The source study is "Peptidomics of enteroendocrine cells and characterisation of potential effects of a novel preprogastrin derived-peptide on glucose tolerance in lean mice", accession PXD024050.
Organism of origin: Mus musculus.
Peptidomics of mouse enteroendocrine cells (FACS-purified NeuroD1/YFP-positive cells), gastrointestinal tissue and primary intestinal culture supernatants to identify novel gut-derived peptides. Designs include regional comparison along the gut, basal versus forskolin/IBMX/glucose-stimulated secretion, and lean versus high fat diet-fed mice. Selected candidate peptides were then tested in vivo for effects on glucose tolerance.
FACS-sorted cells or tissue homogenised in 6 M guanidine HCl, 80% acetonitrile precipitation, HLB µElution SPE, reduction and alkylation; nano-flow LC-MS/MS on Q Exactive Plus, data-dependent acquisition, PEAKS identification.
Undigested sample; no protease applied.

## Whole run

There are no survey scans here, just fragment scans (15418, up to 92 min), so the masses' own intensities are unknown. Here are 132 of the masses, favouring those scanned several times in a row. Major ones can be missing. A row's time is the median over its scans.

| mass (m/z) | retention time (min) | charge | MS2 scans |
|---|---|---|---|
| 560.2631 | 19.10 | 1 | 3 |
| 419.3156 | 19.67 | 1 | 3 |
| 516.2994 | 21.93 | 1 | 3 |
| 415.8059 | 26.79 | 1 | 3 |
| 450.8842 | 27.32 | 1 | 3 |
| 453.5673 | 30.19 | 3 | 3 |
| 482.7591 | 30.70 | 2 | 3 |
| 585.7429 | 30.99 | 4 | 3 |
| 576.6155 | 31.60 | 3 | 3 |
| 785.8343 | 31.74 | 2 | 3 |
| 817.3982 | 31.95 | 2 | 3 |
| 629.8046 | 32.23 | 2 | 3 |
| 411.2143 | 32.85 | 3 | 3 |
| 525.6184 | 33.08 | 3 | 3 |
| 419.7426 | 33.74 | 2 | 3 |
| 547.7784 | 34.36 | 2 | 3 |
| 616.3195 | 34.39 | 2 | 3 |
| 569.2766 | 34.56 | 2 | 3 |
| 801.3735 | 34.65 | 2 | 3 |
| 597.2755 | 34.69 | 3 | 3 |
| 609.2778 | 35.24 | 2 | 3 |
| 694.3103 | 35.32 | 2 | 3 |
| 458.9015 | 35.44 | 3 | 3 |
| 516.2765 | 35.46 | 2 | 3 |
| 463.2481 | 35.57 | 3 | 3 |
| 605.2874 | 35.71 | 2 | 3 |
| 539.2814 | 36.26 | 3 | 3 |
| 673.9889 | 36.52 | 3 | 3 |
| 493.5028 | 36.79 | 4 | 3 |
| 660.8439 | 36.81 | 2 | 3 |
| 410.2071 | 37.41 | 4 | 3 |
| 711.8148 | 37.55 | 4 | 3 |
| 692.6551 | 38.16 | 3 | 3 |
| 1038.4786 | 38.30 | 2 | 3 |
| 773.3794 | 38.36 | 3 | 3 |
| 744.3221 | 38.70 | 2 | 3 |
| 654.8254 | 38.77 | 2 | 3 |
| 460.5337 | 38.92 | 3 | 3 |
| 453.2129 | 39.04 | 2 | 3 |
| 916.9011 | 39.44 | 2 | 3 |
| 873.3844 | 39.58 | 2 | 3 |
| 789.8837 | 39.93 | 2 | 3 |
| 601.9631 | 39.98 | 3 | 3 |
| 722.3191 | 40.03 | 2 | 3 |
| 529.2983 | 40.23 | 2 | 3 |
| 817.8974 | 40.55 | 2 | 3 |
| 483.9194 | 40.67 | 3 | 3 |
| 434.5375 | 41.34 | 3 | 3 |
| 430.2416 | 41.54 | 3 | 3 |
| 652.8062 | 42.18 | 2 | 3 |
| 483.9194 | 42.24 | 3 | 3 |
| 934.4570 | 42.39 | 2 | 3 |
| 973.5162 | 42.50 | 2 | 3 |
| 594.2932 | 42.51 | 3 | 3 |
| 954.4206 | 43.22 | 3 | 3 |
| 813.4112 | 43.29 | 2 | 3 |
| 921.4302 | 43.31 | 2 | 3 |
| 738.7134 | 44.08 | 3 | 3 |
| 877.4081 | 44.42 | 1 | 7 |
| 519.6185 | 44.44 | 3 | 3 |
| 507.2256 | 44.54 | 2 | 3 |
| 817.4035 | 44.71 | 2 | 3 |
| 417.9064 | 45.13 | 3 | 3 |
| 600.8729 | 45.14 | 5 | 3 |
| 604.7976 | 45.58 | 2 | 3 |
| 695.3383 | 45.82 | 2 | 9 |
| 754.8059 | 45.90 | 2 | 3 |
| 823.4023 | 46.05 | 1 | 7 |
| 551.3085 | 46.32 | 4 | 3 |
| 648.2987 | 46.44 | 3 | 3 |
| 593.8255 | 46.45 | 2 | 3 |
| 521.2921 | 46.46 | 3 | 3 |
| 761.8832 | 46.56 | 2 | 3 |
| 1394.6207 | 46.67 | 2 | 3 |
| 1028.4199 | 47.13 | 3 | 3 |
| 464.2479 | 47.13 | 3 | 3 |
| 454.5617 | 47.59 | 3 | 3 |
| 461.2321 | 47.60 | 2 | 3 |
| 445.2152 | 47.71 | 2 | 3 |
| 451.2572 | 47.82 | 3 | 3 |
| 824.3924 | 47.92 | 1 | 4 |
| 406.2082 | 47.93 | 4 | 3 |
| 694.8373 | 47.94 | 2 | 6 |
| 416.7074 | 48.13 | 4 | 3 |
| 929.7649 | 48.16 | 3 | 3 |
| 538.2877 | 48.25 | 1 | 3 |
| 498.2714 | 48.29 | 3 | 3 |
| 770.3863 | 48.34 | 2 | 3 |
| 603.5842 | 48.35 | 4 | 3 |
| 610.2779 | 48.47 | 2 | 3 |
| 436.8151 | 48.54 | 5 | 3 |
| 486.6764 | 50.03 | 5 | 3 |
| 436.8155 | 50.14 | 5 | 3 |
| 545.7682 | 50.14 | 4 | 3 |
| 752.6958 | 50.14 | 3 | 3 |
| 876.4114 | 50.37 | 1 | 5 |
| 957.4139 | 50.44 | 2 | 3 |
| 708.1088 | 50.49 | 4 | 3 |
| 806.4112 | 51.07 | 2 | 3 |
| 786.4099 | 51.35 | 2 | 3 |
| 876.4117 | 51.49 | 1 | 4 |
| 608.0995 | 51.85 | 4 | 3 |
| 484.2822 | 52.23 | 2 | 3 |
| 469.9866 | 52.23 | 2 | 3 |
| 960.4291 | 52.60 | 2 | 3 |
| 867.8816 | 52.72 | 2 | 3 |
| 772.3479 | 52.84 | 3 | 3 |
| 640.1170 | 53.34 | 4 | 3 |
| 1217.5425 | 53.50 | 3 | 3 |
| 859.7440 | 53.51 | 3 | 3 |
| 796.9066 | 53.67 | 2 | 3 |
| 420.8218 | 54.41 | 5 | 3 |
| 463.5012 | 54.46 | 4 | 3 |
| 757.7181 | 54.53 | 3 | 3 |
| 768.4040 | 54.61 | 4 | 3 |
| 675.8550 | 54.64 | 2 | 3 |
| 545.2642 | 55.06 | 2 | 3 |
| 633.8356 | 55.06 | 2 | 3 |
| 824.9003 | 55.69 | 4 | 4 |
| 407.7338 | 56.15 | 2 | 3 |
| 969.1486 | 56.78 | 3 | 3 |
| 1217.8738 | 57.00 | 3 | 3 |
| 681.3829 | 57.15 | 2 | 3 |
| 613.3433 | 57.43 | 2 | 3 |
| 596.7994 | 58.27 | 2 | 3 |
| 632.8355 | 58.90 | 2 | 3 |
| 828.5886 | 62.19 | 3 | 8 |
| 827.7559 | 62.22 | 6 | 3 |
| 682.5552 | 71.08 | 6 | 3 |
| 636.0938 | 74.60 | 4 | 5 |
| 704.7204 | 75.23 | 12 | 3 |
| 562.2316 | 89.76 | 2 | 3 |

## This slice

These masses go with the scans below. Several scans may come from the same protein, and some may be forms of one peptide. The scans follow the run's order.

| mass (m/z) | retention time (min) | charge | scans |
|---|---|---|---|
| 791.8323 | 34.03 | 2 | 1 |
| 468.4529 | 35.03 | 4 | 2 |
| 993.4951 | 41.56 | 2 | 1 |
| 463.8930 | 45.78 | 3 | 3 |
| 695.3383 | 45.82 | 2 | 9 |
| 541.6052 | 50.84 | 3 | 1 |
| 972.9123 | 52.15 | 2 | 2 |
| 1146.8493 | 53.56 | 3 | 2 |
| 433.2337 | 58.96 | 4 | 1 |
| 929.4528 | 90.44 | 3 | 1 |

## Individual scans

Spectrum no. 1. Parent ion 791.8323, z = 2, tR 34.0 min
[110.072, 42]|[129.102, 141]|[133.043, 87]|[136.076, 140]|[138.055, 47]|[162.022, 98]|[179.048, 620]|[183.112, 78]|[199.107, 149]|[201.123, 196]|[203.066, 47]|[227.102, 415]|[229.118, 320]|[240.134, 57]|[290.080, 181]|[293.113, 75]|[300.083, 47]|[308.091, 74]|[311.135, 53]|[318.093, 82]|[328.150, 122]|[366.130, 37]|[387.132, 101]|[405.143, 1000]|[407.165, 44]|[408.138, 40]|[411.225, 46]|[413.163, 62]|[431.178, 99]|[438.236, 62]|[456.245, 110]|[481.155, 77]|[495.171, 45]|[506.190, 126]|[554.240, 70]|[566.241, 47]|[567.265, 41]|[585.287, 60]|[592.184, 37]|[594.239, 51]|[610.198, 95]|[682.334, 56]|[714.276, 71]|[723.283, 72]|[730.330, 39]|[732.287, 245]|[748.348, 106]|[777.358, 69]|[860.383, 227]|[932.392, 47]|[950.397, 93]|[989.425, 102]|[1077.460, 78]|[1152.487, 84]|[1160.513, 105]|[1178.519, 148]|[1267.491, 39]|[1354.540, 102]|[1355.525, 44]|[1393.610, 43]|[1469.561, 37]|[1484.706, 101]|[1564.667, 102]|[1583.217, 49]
Leading candidate: IDSDYEKPETPEC(cam)
Conf.: 99%
Source protein: Bifunctional 3'-phosphoadenosine 5'-phosphosulfate synthase 2 (Papss2, O88428)
Ion assignments: 405.14 is y_3 | 179.05 is y_1 | 227.10 is int PE | 229.12 is b_2 | 732.29 is y_6 | 860.38 is y_7 | 201.12 is a_2 | 290.08 is y_2-H2O | 199.11 is int TP | 1178.52 is b_10 | 136.08 is imm(Y) | 506.19 is y_4 | 328.15 is int PET | 456.25 is int KPET | 1160.51 is b_10-H2O | 989.43 is y_8 | 1354.54 is y_11 | 387.13 is y_3-H2O | 431.18 is b_4 | 133.04 is imm(C(cam)) | 1152.49 is y_9 | 318.09 is int DSD | 1077.46 is b_9 | 481.16 is int DSDY | 293.11 is int YE | 308.09 is y_2 | 723.28 is b_6 | 714.28 is y_6-H2O | 413.16 is b_4-H2O | 594.24 is b_5 | 566.24 is a_5 | 203.07 is int DS | 300.08 is int DSD-H2O | 495.17 is int SDYE | 408.14 is int DYE | 366.13 is int SDY | 1469.56 is y_12

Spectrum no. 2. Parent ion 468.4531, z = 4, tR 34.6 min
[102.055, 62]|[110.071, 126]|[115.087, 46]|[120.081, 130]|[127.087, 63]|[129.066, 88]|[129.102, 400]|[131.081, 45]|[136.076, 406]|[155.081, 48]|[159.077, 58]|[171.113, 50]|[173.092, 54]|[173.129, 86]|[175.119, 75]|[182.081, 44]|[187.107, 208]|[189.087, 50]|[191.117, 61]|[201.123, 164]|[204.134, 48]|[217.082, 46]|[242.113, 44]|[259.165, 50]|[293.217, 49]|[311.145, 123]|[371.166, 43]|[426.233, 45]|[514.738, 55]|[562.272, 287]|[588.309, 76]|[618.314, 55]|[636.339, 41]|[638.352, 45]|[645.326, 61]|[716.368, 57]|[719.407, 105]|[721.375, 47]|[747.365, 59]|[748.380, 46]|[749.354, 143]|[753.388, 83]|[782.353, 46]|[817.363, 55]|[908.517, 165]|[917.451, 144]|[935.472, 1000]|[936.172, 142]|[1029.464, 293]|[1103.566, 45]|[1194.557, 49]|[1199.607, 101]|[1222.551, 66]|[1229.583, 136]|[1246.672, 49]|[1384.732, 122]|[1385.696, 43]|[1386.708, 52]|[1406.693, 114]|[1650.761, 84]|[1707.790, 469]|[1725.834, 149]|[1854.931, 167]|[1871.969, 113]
Leading candidate: AGGQDRC(cam)SDAAGYPHATH
Conf.: 60%
Alternatives: none of these, probability 40%
Source protein: Poly(rC)-binding protein 1 (Pcbp1, P60335), if the peptide is right
Ion assignments: 136.08 is imm(Y) | 562.27 is y_5 | 110.07 is imm(H) | 129.07 is b_2 | 782.35 is y_7

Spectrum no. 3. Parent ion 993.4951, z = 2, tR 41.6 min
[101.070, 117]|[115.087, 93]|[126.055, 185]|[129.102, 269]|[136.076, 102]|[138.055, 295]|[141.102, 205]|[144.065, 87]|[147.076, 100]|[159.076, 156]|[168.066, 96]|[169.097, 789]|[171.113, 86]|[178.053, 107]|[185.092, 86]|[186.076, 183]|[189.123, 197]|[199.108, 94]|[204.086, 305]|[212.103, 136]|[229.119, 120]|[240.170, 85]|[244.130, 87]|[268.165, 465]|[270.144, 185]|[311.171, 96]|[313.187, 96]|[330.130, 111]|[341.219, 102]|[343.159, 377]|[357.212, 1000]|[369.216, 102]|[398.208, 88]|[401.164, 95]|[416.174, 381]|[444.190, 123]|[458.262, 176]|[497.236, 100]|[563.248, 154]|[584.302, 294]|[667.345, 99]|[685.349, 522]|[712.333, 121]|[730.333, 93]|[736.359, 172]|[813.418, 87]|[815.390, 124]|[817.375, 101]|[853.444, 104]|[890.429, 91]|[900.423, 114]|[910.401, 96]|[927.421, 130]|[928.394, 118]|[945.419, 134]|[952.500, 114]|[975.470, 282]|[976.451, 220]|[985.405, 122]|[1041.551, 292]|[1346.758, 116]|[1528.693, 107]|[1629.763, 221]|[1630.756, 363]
Leading candidate: SALDQSQSQPSKAAETPAVA
Conf.: 90%
Source protein: Serine/arginine repetitive matrix protein 2 (Srrm2, Q8BTI8)
Ion assignments: 357.21 is y_4 | 268.17 is int PAV | 1630.76 is b_16 iso1 | 584.30 is int PSKAAE | 1041.55 is y_11 | 1629.76 is b_16 | 189.12 is y_2 | 270.14 is int TPA | 458.26 is y_5 | 736.36 is y_15^2 | 159.08 is b_2 | 945.42 is b_9 | 927.42 is b_9-H2O | 815.39 is b_16^2 | 712.33 is b_7-H2O | 928.39 is b_9-NH3 | 101.07 is imm(Q) | 817.38 is b_8 | 497.24 is b_5-H2O | 313.19 is int PSK | 730.33 is b_7 | 890.43 is b_18-H2O^2 | 171.11 is y_2-H2O

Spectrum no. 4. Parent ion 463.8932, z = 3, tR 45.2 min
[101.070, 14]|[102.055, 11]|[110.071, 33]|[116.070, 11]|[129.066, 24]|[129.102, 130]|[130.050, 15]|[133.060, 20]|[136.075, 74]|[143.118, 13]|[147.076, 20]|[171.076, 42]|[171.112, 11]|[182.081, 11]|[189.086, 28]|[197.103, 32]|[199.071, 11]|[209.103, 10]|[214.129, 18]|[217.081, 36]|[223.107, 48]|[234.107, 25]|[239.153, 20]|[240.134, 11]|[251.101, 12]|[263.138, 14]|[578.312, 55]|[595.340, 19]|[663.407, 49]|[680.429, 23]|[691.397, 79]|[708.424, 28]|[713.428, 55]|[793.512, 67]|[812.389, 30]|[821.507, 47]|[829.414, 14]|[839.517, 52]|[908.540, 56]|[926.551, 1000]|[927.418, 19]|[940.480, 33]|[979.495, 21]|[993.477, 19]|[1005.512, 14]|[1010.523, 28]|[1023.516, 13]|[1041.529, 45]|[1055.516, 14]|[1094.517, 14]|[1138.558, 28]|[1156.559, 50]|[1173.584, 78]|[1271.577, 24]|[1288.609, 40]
Leading candidate: TDYYRSLEKTN
Conf.: 99%
Source protein: Bifunctional 3'-phosphoadenosine 5'-phosphosulfate synthase 2 (Papss2, O88428)
Ion assignments: 1173.58 is y_9 | 136.08 is imm(Y) | 1156.56 is b_9 | 1288.61 is y_10 | 217.08 is b_2 | 1138.56 is b_9-H2O | 1010.52 is y_8 | 189.09 is a_2 | 234.11 is y_2 | 1271.58 is y_10-NH3 | 133.06 is y_1 | 102.06 is imm(E) | 199.07 is b_2-H2O

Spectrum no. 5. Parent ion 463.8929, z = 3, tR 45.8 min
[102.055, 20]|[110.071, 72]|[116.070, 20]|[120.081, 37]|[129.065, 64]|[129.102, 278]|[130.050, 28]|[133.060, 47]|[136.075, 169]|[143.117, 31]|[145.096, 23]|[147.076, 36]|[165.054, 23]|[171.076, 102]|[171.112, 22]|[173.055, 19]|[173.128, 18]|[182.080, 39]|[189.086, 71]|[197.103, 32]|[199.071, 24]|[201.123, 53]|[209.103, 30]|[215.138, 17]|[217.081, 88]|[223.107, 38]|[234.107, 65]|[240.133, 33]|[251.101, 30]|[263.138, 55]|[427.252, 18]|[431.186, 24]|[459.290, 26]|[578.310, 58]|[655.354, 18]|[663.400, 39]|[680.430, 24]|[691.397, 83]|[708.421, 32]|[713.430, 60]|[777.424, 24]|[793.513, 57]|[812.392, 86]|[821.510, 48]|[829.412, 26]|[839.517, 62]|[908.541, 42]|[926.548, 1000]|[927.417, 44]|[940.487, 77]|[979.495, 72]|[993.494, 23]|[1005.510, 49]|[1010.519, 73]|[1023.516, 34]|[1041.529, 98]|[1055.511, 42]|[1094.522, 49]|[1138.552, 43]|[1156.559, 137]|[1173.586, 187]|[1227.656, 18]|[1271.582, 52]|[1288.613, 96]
The same precursor as scan 4. The peaks in common include scan 4's b_2, b_9, y_1, y_2, y_8, y_9 and y_10.
Leading candidate: TDYYRSLEKTN
Conf.: 99%
Source protein: Bifunctional 3'-phosphoadenosine 5'-phosphosulfate synthase 2 (Papss2, O88428)
Ion assignments: 1173.59 is y_9 | 136.08 is imm(Y) | 1156.56 is b_9 | 1288.61 is y_10 | 217.08 is b_2 | 1010.52 is y_8 | 189.09 is a_2 | 234.11 is y_2 | 1271.58 is y_10-NH3 | 133.06 is y_1 | 1138.55 is b_9-H2O | 199.07 is b_2-H2O | 993.49 is y_8-NH3 | 102.06 is imm(E)

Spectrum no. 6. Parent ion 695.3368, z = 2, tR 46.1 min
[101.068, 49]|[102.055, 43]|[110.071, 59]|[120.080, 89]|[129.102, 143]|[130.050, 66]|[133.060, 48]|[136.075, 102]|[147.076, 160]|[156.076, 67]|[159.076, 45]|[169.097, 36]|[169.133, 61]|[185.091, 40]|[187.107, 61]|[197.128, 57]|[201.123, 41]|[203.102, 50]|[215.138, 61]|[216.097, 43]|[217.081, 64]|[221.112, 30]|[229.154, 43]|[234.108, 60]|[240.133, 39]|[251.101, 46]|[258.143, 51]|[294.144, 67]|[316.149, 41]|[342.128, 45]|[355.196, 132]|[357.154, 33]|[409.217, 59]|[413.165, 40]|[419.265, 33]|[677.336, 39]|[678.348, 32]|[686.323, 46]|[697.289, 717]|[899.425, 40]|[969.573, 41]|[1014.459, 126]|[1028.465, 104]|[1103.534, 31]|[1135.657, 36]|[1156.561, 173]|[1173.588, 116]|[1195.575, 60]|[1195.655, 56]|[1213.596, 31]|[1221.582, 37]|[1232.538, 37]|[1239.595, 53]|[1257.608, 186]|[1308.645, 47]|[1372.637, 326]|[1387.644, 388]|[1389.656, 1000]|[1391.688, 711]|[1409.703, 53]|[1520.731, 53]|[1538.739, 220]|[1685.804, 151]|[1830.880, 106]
The same neutral mass as scan 4, at another charge. Recurring here: that scan's b_2, b_9, y_1, y_2 and y_9.
Leading candidate: TDYYRSLEKTN
Conf.: 90%
Source protein: Bifunctional 3'-phosphoadenosine 5'-phosphosulfate synthase 2 (Papss2, O88428)
Ion assignments: 1389.66 is precursor | 1257.61 is b_10 | 1156.56 is b_9 | 1173.59 is y_9 | 1028.47 is b_8 | 136.08 is imm(Y) | 217.08 is b_2 | 234.11 is y_2 | 1239.60 is b_10-H2O | 133.06 is y_1 | 686.32 is precursor-H2O^2 | 102.06 is imm(E) | 216.10 is y_2-H2O | 899.43 is b_7

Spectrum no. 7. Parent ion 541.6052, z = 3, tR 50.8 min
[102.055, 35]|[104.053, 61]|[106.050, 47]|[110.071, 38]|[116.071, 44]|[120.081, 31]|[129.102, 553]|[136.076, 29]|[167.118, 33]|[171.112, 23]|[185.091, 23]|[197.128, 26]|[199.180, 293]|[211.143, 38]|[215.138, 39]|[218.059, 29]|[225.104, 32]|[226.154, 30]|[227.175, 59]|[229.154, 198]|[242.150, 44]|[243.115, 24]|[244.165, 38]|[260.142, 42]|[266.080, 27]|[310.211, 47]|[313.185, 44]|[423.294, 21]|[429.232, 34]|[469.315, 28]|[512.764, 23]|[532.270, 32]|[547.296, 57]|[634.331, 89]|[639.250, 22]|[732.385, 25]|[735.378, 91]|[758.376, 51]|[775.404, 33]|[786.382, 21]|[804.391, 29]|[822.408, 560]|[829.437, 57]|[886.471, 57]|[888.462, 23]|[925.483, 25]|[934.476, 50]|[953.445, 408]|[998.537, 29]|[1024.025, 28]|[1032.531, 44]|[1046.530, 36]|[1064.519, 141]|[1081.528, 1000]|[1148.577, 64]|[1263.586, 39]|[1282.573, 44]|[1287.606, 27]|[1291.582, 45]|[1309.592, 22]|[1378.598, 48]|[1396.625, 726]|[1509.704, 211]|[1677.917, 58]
Leading candidate: LINARLSSEKGMGC(cam)S
Conf.: 90%
Source protein: Poly(rC)-binding protein 1 (Pcbp1, P60335)
Ion assignments: 1396.63 is y_13 | 199.18 is a_2 | 1509.70 is y_14 | 104.05 is imm(M) | 227.18 is b_2 | 1378.60 is y_13-H2O | 106.05 is y_1 | 1282.57 is y_12 | 102.06 is imm(E) | 266.08 is y_2 | 639.25 is y_6

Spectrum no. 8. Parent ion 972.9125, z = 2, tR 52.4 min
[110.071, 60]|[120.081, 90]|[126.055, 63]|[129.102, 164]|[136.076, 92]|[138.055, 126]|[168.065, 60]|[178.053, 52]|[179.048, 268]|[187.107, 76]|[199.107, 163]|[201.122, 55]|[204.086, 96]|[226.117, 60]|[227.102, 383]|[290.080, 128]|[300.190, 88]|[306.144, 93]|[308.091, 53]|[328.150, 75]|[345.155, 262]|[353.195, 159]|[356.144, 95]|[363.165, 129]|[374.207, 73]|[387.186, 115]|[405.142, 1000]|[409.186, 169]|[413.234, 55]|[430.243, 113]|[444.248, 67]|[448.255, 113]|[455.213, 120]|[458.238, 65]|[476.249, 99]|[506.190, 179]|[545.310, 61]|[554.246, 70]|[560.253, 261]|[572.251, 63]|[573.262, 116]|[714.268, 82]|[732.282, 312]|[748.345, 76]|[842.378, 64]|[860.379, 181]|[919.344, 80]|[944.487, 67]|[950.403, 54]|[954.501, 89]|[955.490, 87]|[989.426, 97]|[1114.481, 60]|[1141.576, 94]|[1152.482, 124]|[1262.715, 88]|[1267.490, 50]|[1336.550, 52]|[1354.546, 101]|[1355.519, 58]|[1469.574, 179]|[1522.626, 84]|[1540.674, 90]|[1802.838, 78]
Relative to scan 1, this peptide measures about 362.16 Da heavier. Recurring here: scan 1's y_3, y_4, y_6, y_7, y_8, y_9, y_11 and y_12. Shifted by that mass: scan 1's b_10 to 1540.67 (b_14 here).
Leading candidate: GFTGIDSDYEKPETPEC(cam)
Conf.: 99%
Source protein: Bifunctional 3'-phosphoadenosine 5'-phosphosulfate synthase 2 (Papss2, O88428)
Ion assignments: 405.14 is y_3 | 227.10 is int PE | 732.28 is y_6 | 179.05 is y_1 | 345.16 is b_4-H2O | 860.38 is y_7 | 506.19 is y_4 | 1469.57 is y_12 | 199.11 is int TP | 363.17 is b_4 | 290.08 is y_2-H2O | 1152.48 is y_9 | 573.26 is b_6-H2O | 387.19 is int TGID | 448.26 is a_5 | 1354.55 is y_11 | 476.25 is b_5 | 989.43 is y_8 | 306.14 is b_3 | 136.08 is imm(Y) | 1540.67 is b_14 | 120.08 is imm(F) | 714.27 is y_6-H2O | 328.15 is int PET | 554.25 is int PETPE | 458.24 is b_5-H2O | 308.09 is y_2

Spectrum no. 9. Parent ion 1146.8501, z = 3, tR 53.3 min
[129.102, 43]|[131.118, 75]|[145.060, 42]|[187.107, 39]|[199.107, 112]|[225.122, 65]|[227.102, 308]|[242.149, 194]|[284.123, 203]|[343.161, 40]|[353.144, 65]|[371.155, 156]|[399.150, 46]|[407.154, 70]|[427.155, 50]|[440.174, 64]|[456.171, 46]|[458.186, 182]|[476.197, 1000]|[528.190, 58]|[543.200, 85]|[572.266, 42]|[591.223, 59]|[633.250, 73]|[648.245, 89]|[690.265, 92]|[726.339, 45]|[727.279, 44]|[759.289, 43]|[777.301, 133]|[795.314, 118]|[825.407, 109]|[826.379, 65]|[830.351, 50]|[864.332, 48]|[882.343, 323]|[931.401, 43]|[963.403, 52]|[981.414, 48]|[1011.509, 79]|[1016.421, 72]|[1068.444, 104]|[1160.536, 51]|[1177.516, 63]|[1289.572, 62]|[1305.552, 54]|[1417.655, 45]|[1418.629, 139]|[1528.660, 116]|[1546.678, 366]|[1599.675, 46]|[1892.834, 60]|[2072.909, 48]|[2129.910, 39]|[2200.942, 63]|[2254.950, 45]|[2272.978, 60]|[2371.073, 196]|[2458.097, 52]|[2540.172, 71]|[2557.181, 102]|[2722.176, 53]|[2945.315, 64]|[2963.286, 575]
Leading candidate: no peptide assigned

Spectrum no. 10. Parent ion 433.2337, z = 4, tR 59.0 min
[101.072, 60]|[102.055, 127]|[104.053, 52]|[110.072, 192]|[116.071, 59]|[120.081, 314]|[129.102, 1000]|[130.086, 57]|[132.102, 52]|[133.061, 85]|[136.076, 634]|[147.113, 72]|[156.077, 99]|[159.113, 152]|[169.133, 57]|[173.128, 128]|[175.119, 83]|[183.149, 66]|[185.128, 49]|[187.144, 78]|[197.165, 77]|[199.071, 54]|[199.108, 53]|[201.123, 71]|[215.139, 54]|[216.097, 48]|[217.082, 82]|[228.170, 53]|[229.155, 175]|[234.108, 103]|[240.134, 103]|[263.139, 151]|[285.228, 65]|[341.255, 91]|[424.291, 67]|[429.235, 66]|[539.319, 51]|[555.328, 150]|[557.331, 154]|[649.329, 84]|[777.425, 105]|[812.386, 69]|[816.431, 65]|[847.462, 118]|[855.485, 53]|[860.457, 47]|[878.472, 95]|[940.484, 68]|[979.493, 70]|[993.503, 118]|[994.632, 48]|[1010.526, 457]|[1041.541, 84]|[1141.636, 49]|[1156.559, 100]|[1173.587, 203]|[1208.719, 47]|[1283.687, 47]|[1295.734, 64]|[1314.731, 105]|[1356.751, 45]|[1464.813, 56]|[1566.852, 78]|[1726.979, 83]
Against scan 6, the neutral mass is about 340.25 Da heavier. Shared peaks include scan 6's y_1, y_2 and y_9. Moved by the same mass: scan 6's b_2 to 557.33 (b_5 here).
Leading candidate: KVLTDYYRSLEKTN
Conf.: 99%
Source protein: Bifunctional 3'-phosphoadenosine 5'-phosphosulfate synthase 2 (Papss2, O88428)
Ion assignments: 136.08 is imm(Y) | 1010.53 is y_8 | 1173.59 is y_9 | 557.33 is b_5 | 102.06 is imm(E) | 847.46 is y_7 | 993.50 is y_8-NH3 | 234.11 is y_2 | 1156.56 is y_9-NH3 | 341.26 is b_3 | 133.06 is y_1 | 217.08 is y_2-NH3 | 424.29 is b_4-H2O | 429.24 is int VLTD | 228.17 is b_2 | 539.32 is b_5-H2O | 216.10 is y_2-H2O

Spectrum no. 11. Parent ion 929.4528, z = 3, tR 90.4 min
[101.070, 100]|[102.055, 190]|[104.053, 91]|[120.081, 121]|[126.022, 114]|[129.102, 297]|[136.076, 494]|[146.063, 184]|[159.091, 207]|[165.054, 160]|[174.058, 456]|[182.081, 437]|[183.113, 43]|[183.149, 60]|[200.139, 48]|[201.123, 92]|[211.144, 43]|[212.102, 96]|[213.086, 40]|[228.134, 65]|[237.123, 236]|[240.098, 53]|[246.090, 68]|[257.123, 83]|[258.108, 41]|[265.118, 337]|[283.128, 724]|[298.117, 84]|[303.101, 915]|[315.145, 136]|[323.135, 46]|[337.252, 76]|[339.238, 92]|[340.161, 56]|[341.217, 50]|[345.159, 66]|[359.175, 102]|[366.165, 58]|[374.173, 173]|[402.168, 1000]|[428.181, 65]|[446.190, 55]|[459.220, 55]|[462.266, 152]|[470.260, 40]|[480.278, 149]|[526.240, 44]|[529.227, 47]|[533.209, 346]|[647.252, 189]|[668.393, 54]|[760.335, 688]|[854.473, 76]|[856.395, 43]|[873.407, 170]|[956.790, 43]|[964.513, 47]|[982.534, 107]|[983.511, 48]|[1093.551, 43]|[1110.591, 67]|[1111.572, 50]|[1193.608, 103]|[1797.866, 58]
Leading candidate: (ac)-MEVMNLIEQPIKVTEWQQTYTY
Conf.: 90%
Source protein: Junction plakoglobin (Jup, Q02257)
Ion assignments: 402.17 is b_3 | 303.10 is b_2 | 283.13 is y_2 | 760.34 is b_6 | 136.08 is imm(Y) | 174.06 is b_1 | 182.08 is y_1 | 533.21 is b_4 | 265.12 is y_2-H2O | 159.09 is imm(W) | 102.06 is imm(E) | 647.25 is b_5 | 146.06 is a_1 | 374.17 is a_3 | 315.15 is int WQ | 359.18 is int MNL | 101.07 is imm(Q) | 201.12 is int VT | 339.24 is int PIK | 104.05 is imm(M) | 257.12 is int QQ | 246.09 is int MN | 345.16 is int VMN | 228.13 is int NL | 428.18 is y_3-H2O | 183.15 is int PI-CO | 366.17 is int TYT | 446.19 is y_3 | 668.39 is int PIKVTE | 240.10 is int EQ-H2O | 341.22 is int NLI | 200.14 is int NL-CO | 529.23 is y_4-H2O | 211.14 is int PI | 856.40 is b_7-NH3 | 183.11 is int VT-H2O | 258.11 is int EQ | 470.26 is int NLIE

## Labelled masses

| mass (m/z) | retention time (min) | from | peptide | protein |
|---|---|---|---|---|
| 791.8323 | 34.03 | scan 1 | IDSDYEKPETPEC(cam) | Papss2 |
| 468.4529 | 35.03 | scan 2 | AGGQDRC(cam)SDAAGYPHATH (uncertain) | Pcbp1, if the peptide is right |
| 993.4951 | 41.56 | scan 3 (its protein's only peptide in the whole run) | SALDQSQSQPSKAAETPAVA | Srrm2 (rests on one peptide) |
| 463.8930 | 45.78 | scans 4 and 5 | TDYYRSLEKTN | Papss2 |
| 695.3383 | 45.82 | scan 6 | TDYYRSLEKTN | Papss2 |
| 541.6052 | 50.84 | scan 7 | LINARLSSEKGMGC(cam)S | Pcbp1 |
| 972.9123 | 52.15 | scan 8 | GFTGIDSDYEKPETPEC(cam) | Papss2 |
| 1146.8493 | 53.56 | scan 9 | unknown | - |
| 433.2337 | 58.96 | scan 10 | KVLTDYYRSLEKTN | Papss2 |
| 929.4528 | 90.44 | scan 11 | (ac)-MEVMNLIEQPIKVTEWQQTYTY | Jup |

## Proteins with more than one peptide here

- Scans 1, 4, 5, 6, 8 and 10: 4 peptides of Bifunctional 3'-phosphoadenosine 5'-phosphosulfate synthase 2 (Papss2, O88428). These scans cover residues 175-191 and 608-621 of its 621 residues.